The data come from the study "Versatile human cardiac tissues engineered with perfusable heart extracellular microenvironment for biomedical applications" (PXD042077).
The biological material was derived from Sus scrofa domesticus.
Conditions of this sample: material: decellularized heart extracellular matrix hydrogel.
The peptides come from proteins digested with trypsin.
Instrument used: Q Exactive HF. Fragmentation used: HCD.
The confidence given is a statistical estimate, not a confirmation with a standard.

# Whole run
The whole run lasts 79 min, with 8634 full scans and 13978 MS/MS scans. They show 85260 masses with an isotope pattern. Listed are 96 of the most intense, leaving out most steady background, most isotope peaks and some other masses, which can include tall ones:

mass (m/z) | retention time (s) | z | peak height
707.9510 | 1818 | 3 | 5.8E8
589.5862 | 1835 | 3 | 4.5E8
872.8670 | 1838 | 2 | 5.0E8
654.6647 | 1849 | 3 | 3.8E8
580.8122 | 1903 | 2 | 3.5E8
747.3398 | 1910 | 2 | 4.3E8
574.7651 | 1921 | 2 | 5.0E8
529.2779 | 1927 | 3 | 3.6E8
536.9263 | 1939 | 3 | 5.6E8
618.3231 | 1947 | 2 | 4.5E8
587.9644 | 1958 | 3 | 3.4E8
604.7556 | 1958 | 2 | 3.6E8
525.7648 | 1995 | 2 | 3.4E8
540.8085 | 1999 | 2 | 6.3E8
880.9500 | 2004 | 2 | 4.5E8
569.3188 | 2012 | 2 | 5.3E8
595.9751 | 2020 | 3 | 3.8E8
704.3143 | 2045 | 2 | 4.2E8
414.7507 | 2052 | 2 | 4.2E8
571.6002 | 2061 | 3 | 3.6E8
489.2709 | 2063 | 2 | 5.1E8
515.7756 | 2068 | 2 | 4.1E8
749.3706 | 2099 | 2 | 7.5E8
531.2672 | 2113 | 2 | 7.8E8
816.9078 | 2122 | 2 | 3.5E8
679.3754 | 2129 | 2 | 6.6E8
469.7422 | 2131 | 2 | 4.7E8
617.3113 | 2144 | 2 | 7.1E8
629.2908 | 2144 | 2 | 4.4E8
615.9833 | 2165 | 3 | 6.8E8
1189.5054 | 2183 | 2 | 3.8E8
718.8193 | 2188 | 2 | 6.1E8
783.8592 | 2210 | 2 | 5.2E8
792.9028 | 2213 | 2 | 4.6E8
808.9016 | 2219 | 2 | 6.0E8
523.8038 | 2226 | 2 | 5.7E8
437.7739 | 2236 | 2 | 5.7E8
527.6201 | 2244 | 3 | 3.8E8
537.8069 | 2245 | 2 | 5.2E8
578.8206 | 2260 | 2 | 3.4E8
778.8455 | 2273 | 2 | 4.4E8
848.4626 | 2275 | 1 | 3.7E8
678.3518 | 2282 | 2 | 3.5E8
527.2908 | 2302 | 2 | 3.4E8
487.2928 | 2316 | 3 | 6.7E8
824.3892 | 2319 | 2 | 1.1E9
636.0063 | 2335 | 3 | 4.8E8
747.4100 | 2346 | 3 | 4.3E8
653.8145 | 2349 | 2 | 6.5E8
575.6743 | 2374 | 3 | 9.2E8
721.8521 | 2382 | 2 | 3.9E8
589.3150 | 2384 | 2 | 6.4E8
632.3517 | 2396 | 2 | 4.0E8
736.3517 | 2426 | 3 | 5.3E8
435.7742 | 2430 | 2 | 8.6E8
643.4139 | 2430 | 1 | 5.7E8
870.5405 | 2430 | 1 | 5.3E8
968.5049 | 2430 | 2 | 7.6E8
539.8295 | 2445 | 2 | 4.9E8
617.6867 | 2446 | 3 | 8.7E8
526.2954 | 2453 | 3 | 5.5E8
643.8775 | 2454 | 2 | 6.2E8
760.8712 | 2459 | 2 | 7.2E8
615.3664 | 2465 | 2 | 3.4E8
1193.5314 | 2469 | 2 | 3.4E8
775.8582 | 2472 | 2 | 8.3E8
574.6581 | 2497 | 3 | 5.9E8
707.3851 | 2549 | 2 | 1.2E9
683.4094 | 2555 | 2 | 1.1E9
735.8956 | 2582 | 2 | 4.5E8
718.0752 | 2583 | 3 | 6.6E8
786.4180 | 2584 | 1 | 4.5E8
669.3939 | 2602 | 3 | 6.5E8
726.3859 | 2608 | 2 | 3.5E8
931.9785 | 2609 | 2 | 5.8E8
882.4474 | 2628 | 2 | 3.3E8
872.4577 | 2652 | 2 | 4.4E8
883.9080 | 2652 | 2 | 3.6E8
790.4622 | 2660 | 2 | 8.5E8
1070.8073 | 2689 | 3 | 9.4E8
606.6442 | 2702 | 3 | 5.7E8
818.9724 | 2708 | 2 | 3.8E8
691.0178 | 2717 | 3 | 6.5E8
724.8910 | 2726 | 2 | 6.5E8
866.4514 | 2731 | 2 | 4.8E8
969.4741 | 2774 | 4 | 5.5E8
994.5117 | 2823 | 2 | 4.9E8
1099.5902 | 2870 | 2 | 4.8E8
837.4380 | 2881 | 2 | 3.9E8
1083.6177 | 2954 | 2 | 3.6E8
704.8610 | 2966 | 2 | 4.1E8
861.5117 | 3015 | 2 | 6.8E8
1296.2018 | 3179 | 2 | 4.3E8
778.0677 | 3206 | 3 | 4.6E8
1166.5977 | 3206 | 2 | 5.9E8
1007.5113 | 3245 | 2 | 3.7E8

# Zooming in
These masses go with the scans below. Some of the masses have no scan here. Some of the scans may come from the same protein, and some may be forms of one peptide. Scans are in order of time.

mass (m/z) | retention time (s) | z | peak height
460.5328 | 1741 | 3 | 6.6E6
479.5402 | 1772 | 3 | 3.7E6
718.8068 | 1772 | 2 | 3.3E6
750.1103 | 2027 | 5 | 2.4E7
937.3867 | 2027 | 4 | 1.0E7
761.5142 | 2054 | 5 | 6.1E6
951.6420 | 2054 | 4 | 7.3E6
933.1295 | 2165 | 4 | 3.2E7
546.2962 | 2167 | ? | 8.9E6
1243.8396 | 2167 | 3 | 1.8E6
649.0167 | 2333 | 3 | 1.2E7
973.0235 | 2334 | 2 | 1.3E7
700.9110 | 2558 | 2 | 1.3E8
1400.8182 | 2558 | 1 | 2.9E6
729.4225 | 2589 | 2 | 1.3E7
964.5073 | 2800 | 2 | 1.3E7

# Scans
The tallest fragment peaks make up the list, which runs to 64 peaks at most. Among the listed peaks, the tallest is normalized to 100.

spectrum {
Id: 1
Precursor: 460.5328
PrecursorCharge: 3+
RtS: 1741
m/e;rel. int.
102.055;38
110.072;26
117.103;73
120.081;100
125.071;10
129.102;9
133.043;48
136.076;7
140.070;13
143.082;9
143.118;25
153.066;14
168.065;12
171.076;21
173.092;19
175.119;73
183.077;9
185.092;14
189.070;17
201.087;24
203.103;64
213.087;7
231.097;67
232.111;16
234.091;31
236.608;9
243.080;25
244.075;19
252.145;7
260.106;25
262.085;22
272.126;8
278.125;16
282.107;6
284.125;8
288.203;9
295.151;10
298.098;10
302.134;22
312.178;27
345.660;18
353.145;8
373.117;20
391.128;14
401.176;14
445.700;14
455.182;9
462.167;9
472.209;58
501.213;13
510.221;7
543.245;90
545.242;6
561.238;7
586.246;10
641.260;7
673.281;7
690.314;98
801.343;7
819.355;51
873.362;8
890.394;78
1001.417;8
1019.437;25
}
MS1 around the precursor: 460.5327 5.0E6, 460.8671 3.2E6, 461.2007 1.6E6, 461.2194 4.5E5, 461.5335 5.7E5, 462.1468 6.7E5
Best hit: VC(cam)TEAEFAC(cam)HR (confidence 99%)
Explained peaks:
* 102.055 = imm E
* 110.072 = imm H
* 120.081 = imm F
* 133.043 = imm C(cam)
* 173.092 = EA-CO internal
* 175.119 = y1
* 183.077 = EA-H2O internal
* 201.087 = EA internal
* 203.103 = TE-CO internal
* 213.087 = TE-H2O internal
* 231.097 = TE internal
* 232.111 = a2
* 234.091 = C(cam)T-CO internal
* 236.608 = y3^2
* 244.075 = C(cam)T-H2O internal
* 260.106 = b2
* 262.085 = C(cam)T internal
* 272.126 = y4^2
* 284.125 = TEA-H2O internal
* 295.151 = y2-NH3
* 298.098 = C(cam)H internal
* 302.134 = TEA internal
* 312.178 = y2
* 345.660 = y5^2
* 373.117 = C(cam)TE-H2O internal
* 391.128 = C(cam)TE internal
* 401.176 = y6-H2O^2
* 445.700 = y7^2
* 455.182 = y3-NH3
* 462.167 = C(cam)TEA internal
* 472.209 = y3
* 501.213 = y8-H2O^2
* 510.221 = y8^2
* 543.245 = y4
* 561.238 = b5
* 673.281 = y5-NH3
* 690.314 = y5
* 801.343 = y6-H2O
* 819.355 = y6
* 873.362 = y7-NH3
* 890.394 = y7
* 1001.417 = y8-H2O
* 1019.437 = y8

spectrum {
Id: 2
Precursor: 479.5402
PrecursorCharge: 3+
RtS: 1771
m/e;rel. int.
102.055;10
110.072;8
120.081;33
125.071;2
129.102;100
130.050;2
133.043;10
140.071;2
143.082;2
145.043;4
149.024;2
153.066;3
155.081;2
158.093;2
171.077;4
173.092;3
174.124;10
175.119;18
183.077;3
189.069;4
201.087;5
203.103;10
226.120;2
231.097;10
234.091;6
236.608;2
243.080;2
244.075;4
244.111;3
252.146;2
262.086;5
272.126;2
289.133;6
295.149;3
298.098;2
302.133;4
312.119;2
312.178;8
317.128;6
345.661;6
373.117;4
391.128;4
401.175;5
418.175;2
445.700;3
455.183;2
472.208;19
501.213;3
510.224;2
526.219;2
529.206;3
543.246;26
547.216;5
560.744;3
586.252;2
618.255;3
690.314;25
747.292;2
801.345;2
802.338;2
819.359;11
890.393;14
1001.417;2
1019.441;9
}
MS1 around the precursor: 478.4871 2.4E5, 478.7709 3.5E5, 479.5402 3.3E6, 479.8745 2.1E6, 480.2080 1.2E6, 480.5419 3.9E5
Relative to scan 1, this peptide measures about 57.02 Da heavier. Shared peaks include that scan's y4^2, y5, y5^2, y6, y7, y7^2, y8 and y8^2. Moved by the same mass: scan 1's b2 to 317.128, b5 to 618.255.
Best hit: (cam)-VC(cam)TEAEFAC(cam)HR (confidence 90%)
Explained peaks:
* 102.055 = imm E
* 110.072 = imm H
* 120.081 = imm F
* 129.102 = a1
* 133.043 = imm C(cam)
* 158.093 = y1-NH3
* 173.092 = EA-CO internal
* 175.119 = y1
* 183.077 = EA-H2O internal
* 201.087 = EA internal
* 203.103 = TE-CO internal
* 231.097 = TE internal
* 234.091 = C(cam)T-CO internal
* 236.608 = y3^2
* 244.075 = C(cam)T-H2O internal
* 262.086 = C(cam)T internal
* 272.126 = y4^2
* 289.133 = a2
* 295.149 = y2-NH3
* 298.098 = C(cam)H internal
* 302.133 = TEA internal
* 312.178 = y2
* 317.128 = b2
* 345.661 = y5^2
* 373.117 = C(cam)TE-H2O internal
* 391.128 = C(cam)TE internal
* 401.175 = y6-H2O^2
* 418.175 = b3
* 445.700 = y7^2
* 455.183 = y3-NH3
* 472.208 = y3
* 501.213 = y8-H2O^2
* 510.224 = y8^2
* 526.219 = y4-NH3
* 529.206 = b4-H2O
* 543.246 = y4
* 547.216 = b4
* 560.744 = y9^2
* 618.255 = b5
* 690.314 = y5
* 747.292 = b6
* 801.345 = y6-H2O
* 802.338 = y6-NH3
* 819.359 = y6
* 890.393 = y7
* 1001.417 = y8-H2O
* 1019.441 = y8

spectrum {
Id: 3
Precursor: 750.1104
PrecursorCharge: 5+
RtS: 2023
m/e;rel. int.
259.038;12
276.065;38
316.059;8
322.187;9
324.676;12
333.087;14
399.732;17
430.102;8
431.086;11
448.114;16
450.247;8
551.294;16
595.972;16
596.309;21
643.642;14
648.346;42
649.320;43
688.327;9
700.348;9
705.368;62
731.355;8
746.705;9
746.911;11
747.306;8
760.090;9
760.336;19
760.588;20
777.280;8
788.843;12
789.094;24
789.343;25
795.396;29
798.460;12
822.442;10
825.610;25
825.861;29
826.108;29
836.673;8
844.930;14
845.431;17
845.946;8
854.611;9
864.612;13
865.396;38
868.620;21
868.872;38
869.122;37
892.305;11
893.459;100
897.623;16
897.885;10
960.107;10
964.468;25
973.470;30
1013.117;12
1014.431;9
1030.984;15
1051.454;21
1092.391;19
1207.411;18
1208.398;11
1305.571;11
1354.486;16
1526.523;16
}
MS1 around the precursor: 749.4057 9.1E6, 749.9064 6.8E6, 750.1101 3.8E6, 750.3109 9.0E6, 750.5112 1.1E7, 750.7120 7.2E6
Best hit: C(cam)DGDFDC(cam)EDRTDEADC(cam)PVKRPEDVC(cam)GPTQFR (confidence 99%)
Explained peaks:
* 276.065 = b2
* 322.187 = y2
* 324.676 = y5^2
* 333.087 = b3
* 430.102 = b4-H2O
* 448.114 = b4
* 450.247 = y3
* 551.294 = y4
* 595.972 = y15^3
* 596.309 = y15^3 M+1
* 648.346 = y5
* 649.320 = y16^3
* 705.368 = y6
* 731.355 = y12^2
* 746.705 = parent-NH3^5
* 746.911 = parent-NH3^5 M+1
* 795.396 = y13^2
* 844.930 = y14^2
* 845.431 = y14^2 M+1
* 865.396 = y7
* 892.305 = b15-H2O^2
* 893.459 = y15^2
* 964.468 = y8
* 973.470 = y16^2
* 1013.117 = y25^3
* 1030.984 = y17^2
* 1051.454 = y26^3

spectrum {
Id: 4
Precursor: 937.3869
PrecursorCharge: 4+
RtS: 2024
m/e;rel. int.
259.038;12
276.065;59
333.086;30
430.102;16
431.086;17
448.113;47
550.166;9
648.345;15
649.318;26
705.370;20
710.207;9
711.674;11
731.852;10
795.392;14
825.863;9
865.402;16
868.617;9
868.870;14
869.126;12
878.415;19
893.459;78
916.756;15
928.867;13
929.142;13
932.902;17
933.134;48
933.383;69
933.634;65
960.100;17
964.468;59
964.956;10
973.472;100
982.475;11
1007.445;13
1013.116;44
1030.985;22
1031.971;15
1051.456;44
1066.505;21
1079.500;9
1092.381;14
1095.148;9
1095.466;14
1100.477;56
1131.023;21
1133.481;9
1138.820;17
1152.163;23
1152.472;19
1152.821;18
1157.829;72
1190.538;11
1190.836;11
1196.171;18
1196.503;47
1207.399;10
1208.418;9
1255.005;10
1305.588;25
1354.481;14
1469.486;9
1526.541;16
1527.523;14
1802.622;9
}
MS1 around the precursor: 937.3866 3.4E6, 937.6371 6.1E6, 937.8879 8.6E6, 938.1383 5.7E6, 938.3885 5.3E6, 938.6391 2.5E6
Same neutral mass as scan 3, in a different charge state and at about the same time. Shared peaks include scan 3's y8, y13^2, y15^2, y16^2, y16^3, y17^2, y25^3 and y26^3.
Best hit: C(cam)DGDFDC(cam)EDRTDEADC(cam)PVKRPEDVC(cam)GPTQFR (confidence 99%)
Explained peaks:
* 276.065 = b2
* 333.086 = b3
* 430.102 = b4-H2O
* 448.113 = b4
* 648.345 = y5
* 649.318 = y16^3
* 705.370 = y6
* 710.207 = b6
* 795.392 = y13^2
* 865.402 = y7
* 868.617 = y29^4
* 868.870 = y29^4 M+1
* 869.126 = y29^4 M+2
* 878.415 = y22^3
* 893.459 = y15^2
* 916.756 = y23^3
* 933.134 = parent-NH3^4
* 933.383 = parent-NH3^4 M+1
* 933.634 = parent-NH3^4 M+2
* 964.468 = y8
* 964.956 = y16-NH3^2
* 973.472 = y16^2
* 1013.116 = y25^3
* 1030.985 = y17^2
* 1051.456 = y26^3
* 1066.505 = y18^2
* 1079.500 = y9
* 1100.477 = y27^3
* 1131.023 = y19^2
* 1138.820 = y28^3
* 1157.829 = y29^3
* 1190.538 = y10-H2O
* 1196.171 = y30^3
* 1196.503 = y30^3 M+1
* 1305.588 = y11

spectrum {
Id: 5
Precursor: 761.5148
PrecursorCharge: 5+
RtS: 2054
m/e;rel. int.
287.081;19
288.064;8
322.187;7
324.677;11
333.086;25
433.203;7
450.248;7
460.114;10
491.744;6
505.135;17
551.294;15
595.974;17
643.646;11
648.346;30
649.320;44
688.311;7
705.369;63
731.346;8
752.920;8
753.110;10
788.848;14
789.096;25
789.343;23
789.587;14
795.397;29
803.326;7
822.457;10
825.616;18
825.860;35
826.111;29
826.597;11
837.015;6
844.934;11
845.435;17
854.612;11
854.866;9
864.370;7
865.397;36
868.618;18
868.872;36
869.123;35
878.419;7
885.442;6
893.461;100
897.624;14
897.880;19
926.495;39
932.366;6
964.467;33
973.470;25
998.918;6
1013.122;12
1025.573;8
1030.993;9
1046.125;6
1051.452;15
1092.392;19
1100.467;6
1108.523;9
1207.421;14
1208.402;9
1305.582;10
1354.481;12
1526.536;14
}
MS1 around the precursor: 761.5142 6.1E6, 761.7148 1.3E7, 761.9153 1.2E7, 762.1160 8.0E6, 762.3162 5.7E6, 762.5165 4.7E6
Compared with scan 4, this peptide measures about 57.02 Da heavier. The peaks in common include scan 4's y15^2, y16^2, y16^3, y17^2, y22^3, y25^3, y26^3 and y27^3. Shifted by that mass: scan 4's b2 to 333.086, b4 to 505.135.
Best hit: (cam)-C(cam)DGDFDC(cam)EDRTDEADC(cam)PVKRPEDVC(cam)GPTQFR (confidence 70%)
Explained peaks:
* 322.187 = y2
* 324.677 = y5^2
* 333.086 = b2
* 433.203 = y7^2
* 450.248 = y3
* 505.135 = b4
* 551.294 = y4
* 595.974 = y15^3
* 648.346 = y5
* 649.320 = y16^3
* 705.369 = y6
* 731.346 = y12^2
* 795.397 = y13^2
* 844.934 = y14^2
* 845.435 = y14^2 M+1
* 865.397 = y7
* 878.419 = y22^3
* 893.461 = y15^2
* 964.467 = y8
* 973.470 = y16^2
* 1013.122 = y25^3
* 1030.993 = y17^2
* 1051.452 = y26^3
* 1100.467 = y27^3
* 1305.582 = y11

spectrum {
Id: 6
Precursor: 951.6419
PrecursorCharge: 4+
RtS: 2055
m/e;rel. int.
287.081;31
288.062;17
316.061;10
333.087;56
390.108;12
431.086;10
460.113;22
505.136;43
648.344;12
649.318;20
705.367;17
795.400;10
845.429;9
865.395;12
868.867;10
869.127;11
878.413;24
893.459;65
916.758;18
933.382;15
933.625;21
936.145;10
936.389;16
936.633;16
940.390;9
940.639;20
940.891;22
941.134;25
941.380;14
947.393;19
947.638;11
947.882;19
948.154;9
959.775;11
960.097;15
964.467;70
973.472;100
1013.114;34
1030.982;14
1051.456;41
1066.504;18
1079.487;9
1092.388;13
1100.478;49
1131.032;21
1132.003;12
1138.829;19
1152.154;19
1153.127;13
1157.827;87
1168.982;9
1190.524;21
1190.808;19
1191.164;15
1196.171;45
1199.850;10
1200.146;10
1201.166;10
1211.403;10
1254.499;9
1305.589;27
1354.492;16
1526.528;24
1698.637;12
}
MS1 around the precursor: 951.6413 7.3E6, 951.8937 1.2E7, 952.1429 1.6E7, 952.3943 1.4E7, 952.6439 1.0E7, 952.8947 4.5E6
Compared with scan 4, this peptide measures about 57.02 Da heavier. Shared peaks include scan 4's y22^3, y23^3, y25^3, y26^3, y27^3, y28^3, y29^3 and y30^3. Moved by the same mass: that scan's b2 to 333.087, b3 to 390.108, b4 to 505.136.
Best hit: (cam)-C(cam)DGDFDC(cam)EDRTDEADC(cam)PVKRPEDVC(cam)GPTQFR (confidence 85%)
Explained peaks:
* 333.087 = b2
* 390.108 = b3
* 505.136 = b4
* 648.344 = y5
* 649.318 = y16^3
* 705.367 = y6
* 795.400 = y13^2
* 865.395 = y7
* 878.413 = y22^3
* 893.459 = y15^2
* 916.758 = y23^3
* 947.393 = parent-NH3^4
* 947.638 = parent-NH3^4 M+1
* 947.882 = parent-NH3^4 M+2
* 959.775 = y24^3
* 964.467 = y8
* 973.472 = y16^2
* 1013.114 = y25^3
* 1030.982 = y17^2
* 1051.456 = y26^3
* 1066.504 = y18^2
* 1079.487 = y9
* 1100.478 = y27^3
* 1131.032 = y19^2
* 1138.829 = y28^3
* 1157.827 = y29^3
* 1190.524 = y10-H2O
* 1196.171 = y30^3
* 1305.589 = y11

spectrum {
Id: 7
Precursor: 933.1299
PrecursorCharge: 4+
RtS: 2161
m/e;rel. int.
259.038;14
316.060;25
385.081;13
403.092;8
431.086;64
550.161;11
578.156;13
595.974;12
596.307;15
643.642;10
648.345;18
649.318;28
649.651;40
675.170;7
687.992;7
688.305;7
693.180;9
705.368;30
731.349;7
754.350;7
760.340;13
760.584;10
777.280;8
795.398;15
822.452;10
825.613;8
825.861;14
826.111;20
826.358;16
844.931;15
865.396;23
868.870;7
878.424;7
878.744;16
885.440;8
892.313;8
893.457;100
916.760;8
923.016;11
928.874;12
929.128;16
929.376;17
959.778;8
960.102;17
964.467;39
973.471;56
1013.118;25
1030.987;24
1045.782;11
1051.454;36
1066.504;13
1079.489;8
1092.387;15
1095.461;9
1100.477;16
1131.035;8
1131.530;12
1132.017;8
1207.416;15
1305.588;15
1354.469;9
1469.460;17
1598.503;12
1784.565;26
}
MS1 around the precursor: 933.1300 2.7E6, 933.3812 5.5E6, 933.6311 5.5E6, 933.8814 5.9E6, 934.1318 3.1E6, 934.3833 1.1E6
Compared with scan 3, the neutral mass is about 17.03 Da lighter. The peaks in common include that scan's y14^2, y15^2, y15^3, y16^2, y16^3, y17^2, y25^3 and y26^3. Moved by the same mass: that scan's b2 to 259.038, b3 to 316.060, b4 to 431.086.
Best hit: C(pyrocam)DGDFDC(cam)EDRTDEADC(cam)PVKRPEDVC(cam)GPTQFR (confidence 75%)
Explained peaks:
* 259.038 = b2
* 316.060 = b3
* 403.092 = a4
* 431.086 = b4
* 550.161 = a5
* 578.156 = b5
* 595.974 = y15^3
* 596.307 = y15^3 M+1
* 648.345 = y5
* 649.318 = y16^3
* 649.651 = y16^3 M+1
* 675.170 = b6-H2O
* 693.180 = b6
* 705.368 = y6
* 731.349 = y12^2
* 754.350 = y19^3
* 795.398 = y13^2
* 844.931 = y14^2
* 865.396 = y7
* 893.457 = y15^2
* 916.760 = y23^3
* 928.874 = parent-NH3^4
* 929.128 = parent-NH3^4 M+1
* 929.376 = parent-NH3^4 M+2
* 959.778 = y24^3
* 964.467 = y8
* 973.471 = y16^2
* 1013.118 = y25^3
* 1030.987 = y17^2
* 1051.454 = y26^3
* 1066.504 = y18^2
* 1079.489 = y9
* 1100.477 = y27^3
* 1131.035 = y19^2
* 1131.530 = y19^2 M+1
* 1305.588 = y11
* 1469.460 = b12
* 1598.503 = b13
* 1784.565 = b15

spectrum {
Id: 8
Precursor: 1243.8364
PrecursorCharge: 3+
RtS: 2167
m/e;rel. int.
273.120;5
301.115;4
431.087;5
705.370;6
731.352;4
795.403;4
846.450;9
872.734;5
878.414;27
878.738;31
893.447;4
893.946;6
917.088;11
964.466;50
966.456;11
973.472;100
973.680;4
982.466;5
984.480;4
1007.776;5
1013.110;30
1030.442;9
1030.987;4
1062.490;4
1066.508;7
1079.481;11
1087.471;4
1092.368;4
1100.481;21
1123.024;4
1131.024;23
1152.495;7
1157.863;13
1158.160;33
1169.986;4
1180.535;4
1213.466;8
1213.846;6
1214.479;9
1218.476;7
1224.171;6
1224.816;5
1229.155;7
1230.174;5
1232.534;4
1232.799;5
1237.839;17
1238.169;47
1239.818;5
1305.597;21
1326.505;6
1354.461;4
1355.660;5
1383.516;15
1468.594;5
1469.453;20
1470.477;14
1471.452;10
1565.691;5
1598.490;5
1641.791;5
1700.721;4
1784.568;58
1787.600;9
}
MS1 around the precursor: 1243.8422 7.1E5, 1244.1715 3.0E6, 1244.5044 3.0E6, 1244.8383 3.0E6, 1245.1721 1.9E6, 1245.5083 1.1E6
Best hit: C(pyrocam)DGDFDC(cam)EDRTDEADC(cam)PVKRPEDVC(cam)GPTQFR (confidence 35%)
Explained peaks:
* 431.087 = b4
* 705.370 = y6
* 731.352 = y12^2
* 795.403 = y13^2
* 893.447 = y15^2
* 893.946 = y15^2 M+1
* 964.466 = y8
* 973.472 = y16^2
* 1030.987 = y17^2
* 1066.508 = y18^2
* 1079.481 = y9
* 1131.024 = y19^2
* 1237.839 = parent-H2O^3
* 1238.169 = parent-NH3^3
* 1305.597 = y11
* 1383.516 = b23^2
* 1469.453 = b12
* 1598.490 = b13
* 1784.568 = b15

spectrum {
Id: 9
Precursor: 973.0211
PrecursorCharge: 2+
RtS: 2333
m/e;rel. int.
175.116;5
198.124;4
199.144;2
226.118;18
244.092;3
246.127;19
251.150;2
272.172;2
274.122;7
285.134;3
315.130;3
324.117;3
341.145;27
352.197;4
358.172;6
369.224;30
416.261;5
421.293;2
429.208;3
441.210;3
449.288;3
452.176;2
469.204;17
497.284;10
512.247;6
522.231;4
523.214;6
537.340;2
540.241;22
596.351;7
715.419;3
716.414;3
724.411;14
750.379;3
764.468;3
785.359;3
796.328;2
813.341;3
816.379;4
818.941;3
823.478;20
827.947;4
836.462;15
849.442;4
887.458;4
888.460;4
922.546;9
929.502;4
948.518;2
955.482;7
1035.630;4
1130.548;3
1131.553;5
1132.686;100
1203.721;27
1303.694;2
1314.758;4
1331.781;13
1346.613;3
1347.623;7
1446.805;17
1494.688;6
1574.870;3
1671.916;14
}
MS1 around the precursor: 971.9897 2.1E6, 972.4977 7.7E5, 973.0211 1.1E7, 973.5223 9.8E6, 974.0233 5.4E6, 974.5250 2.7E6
Best hit: C(cam)LPQDQAPLVVQVQPPR (confidence 99%)
Explained peaks:
* 175.116 = y1
* 198.124 = PQ-CO internal
* 199.144 = VV internal
* 226.118 = PQ internal
* 244.092 = QD internal
* 246.127 = a2
* 272.172 = y2
* 274.122 = b2
* 315.130 = DQA internal
* 341.145 = PQD internal
* 352.197 = y3-NH3
* 369.224 = y3
* 469.204 = PQDQ internal
* 497.284 = y4
* 537.340 = PLVVQ internal
* 540.241 = PQDQA internal
* 596.351 = y5
* 724.411 = y6
* 796.328 = b7-NH3
* 823.478 = y7
* 827.947 = y15-NH3^2
* 836.462 = y15^2
* 922.546 = y8
* 1035.630 = y9
* 1132.686 = y10
* 1203.721 = y11
* 1314.758 = y12-NH3
* 1331.781 = y12
* 1446.805 = y13
* 1574.870 = y14
* 1671.916 = y15

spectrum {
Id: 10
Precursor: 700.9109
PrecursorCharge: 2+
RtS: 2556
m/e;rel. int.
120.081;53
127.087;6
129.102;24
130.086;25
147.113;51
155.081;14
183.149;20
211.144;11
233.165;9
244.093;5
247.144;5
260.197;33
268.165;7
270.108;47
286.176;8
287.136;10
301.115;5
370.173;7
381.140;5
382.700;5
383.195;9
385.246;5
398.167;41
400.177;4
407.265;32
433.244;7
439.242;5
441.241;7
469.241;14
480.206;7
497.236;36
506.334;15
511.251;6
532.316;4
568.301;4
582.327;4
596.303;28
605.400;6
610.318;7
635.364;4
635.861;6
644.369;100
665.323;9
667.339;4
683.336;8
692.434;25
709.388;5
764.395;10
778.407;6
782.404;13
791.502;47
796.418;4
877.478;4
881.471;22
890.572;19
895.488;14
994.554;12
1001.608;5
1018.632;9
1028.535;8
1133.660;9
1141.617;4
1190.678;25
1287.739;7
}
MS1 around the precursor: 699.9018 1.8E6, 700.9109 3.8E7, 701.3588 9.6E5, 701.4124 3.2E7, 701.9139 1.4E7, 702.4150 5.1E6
Best hit: IPGDQVVSVVFIK (confidence 99%)
Explained peaks:
* 120.081 = imm F
* 127.087 = PG-CO internal
* 129.102 = y1-H2O
* 130.086 = y1-NH3
* 147.113 = y1
* 155.081 = PG internal
* 183.149 = a2
* 211.144 = b2
* 244.093 = DQ internal
* 247.144 = VF internal
* 260.197 = y2
* 268.165 = b3
* 270.108 = PGD internal
* 286.176 = VVS internal
* 301.115 = GDQ internal
* 383.195 = b4
* 385.246 = VVSV internal
* 398.167 = PGDQ internal
* 407.265 = y3
* 433.244 = SVVF internal
* 497.236 = PGDQV internal
* 506.334 = y4
* 511.251 = b5
* 582.327 = a6
* 596.303 = PGDQVV internal
* 605.400 = y5
* 610.318 = b6
* 635.364 = y12-H2O^2
* 635.861 = y12-NH3^2
* 644.369 = y12^2
* 692.434 = y6
* 709.388 = b7
* 778.407 = b8-H2O
* 791.502 = y7
* 796.418 = b8
* 877.478 = b9-H2O
* 890.572 = y8
* 895.488 = b9
* 994.554 = b10
* 1001.608 = y9-NH3
* 1018.632 = y9
* 1133.660 = y10
* 1141.617 = b11
* 1190.678 = y11
* 1287.739 = y12

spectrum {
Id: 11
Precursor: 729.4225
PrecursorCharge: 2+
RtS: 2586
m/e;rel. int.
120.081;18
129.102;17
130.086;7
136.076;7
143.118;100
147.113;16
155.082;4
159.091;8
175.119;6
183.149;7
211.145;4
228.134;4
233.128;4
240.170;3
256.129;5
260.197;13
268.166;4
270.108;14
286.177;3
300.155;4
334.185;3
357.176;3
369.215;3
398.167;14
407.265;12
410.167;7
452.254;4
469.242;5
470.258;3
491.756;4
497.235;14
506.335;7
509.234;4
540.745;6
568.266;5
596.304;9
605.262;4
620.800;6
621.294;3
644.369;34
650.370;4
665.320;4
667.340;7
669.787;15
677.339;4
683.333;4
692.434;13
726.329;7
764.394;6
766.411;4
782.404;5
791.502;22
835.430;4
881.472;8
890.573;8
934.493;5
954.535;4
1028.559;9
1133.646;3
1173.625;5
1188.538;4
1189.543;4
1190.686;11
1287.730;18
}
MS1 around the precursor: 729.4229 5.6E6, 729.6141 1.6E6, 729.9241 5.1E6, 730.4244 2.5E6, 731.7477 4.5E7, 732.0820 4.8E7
Compared with scan 10, the neutral mass is about 57.02 Da heavier. Shared peaks include scan 10's y4, y6, y7, y8, y10, y11, y12 and y12^2. Moved by the same mass: that scan's b2 to 268.166, b5 to 568.266, b6 to 667.340, b7 to 766.411.
Best hit: (cam)-IPGDQVVSVVFIK (confidence 85%)
Explained peaks:
* 120.081 = imm F
* 129.102 = y1-H2O
* 130.086 = y1-NH3
* 143.118 = a1
* 147.113 = y1
* 155.082 = PG internal
* 228.134 = QV internal
* 240.170 = a2
* 260.197 = y2
* 268.166 = b2
* 270.108 = PGD internal
* 286.177 = VVS internal
* 398.167 = PGDQ internal
* 407.265 = y3
* 497.235 = PGDQV internal
* 506.335 = y4
* 568.266 = b5
* 596.304 = PGDQVV internal
* 644.369 = y12^2
* 667.340 = b6
* 692.434 = y6
* 766.411 = b7
* 791.502 = y7
* 835.430 = b8-H2O
* 890.573 = y8
* 934.493 = b9-H2O
* 1133.646 = y10
* 1190.686 = y11
* 1287.730 = y12

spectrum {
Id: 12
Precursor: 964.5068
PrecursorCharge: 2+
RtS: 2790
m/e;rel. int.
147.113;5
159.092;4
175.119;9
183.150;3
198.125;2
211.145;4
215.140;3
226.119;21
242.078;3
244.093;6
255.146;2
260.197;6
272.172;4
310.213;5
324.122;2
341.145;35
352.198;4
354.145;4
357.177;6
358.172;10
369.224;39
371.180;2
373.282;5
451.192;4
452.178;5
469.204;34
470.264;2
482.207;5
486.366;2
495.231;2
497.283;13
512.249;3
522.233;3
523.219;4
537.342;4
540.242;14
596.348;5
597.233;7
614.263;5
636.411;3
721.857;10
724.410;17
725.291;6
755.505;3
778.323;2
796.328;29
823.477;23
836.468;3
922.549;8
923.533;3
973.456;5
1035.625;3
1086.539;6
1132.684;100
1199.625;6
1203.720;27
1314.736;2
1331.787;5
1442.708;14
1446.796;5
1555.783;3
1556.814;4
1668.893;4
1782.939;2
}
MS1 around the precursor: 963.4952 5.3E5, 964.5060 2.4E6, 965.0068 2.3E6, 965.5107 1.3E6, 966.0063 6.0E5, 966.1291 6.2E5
Relative to scan 9, this peptide measures about 17.03 Da lighter. The peaks in common include that scan's y7, y8, y9, y10, y11, y12, y13 and y15^2.
Best hit: C(pyrocam)LPQDQAPLVVQVQPPR (confidence 75%)
Explained peaks:
* 175.119 = y1
* 183.150 = LP-CO internal
* 198.125 = PQ-CO internal
* 211.145 = LP internal
* 226.119 = PQ internal
* 244.093 = QD internal
* 255.146 = y2-NH3
* 272.172 = y2
* 310.213 = PLV internal
* 341.145 = PQD internal
* 352.198 = y3-NH3
* 354.145 = b3
* 369.224 = y3
* 469.204 = PQDQ internal
* 482.207 = b4
* 497.283 = y4
* 537.342 = PLVVQ internal
* 540.242 = PQDQA internal
* 596.348 = y5
* 597.233 = b5
* 636.411 = PLVVQV internal
* 724.410 = y6
* 725.291 = b6
* 778.323 = b7-H2O
* 796.328 = b7
* 823.477 = y7
* 836.468 = y15^2
* 922.549 = y8
* 1035.625 = y9
* 1132.684 = y10
* 1203.720 = y11
* 1331.787 = y12
* 1446.796 = y13

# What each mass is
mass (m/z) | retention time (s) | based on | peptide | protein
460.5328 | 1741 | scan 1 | VC(cam)TEAEFAC(cam)HR | Basement membrane-specific heparan sulfate proteoglycan core protein (A0A481BCW8)
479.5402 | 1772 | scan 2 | (cam)-VC(cam)TEAEFAC(cam)HR | Basement membrane-specific heparan sulfate proteoglycan core protein (A0A481BCW8)
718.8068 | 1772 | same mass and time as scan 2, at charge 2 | (cam)-VC(cam)TEAEFAC(cam)HR | Basement membrane-specific heparan sulfate proteoglycan core protein (A0A481BCW8)
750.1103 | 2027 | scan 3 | C(cam)DGDFDC(cam)EDRTDEADC(cam)PVKRPEDVC(cam)GPTQFR | Basement membrane-specific heparan sulfate proteoglycan core protein (A0A481BCW8)
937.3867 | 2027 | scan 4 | C(cam)DGDFDC(cam)EDRTDEADC(cam)PVKRPEDVC(cam)GPTQFR | Basement membrane-specific heparan sulfate proteoglycan core protein (A0A481BCW8)
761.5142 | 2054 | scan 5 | (cam)-C(cam)DGDFDC(cam)EDRTDEADC(cam)PVKRPEDVC(cam)GPTQFR (uncertain) | Basement membrane-specific heparan sulfate proteoglycan core protein (A0A481BCW8), if the peptide is right
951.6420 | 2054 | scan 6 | (cam)-C(cam)DGDFDC(cam)EDRTDEADC(cam)PVKRPEDVC(cam)GPTQFR | Basement membrane-specific heparan sulfate proteoglycan core protein (A0A481BCW8)
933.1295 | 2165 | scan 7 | C(pyrocam)DGDFDC(cam)EDRTDEADC(cam)PVKRPEDVC(cam)GPTQFR (uncertain) | Basement membrane-specific heparan sulfate proteoglycan core protein (A0A481BCW8), if the peptide is right
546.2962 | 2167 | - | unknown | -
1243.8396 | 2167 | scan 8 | C(pyrocam)DGDFDC(cam)EDRTDEADC(cam)PVKRPEDVC(cam)GPTQFR (only a guess) | Basement membrane-specific heparan sulfate proteoglycan core protein (A0A481BCW8), if the peptide is right
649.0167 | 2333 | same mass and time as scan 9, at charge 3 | C(cam)LPQDQAPLVVQVQPPR | a variant or close relative of Basement membrane-specific heparan sulfate proteoglycan core protein (A0A481BCW8)
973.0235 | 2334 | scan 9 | C(cam)LPQDQAPLVVQVQPPR | a variant or close relative of Basement membrane-specific heparan sulfate proteoglycan core protein (A0A481BCW8)
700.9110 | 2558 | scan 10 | IPGDQVVSVVFIK | Basement membrane-specific heparan sulfate proteoglycan core protein (A0A481BCW8)
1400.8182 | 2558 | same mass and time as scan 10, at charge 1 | IPGDQVVSVVFIK | Basement membrane-specific heparan sulfate proteoglycan core protein (A0A481BCW8)
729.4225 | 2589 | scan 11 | (cam)-IPGDQVVSVVFIK | Basement membrane-specific heparan sulfate proteoglycan core protein (A0A481BCW8)
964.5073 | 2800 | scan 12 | C(pyrocam)LPQDQAPLVVQVQPPR (uncertain) | a variant or close relative of Basement membrane-specific heparan sulfate proteoglycan core protein (A0A481BCW8), if the peptide is right

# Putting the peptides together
- Scans 1, 2, 3, 4, 6, 9, 10 and 11: 4 peptides of Basement membrane-specific heparan sulfate proteoglycan core protein (A0A481BCW8) or of its close relatives. Scans 5, 7, 8 and 12 may belong here too.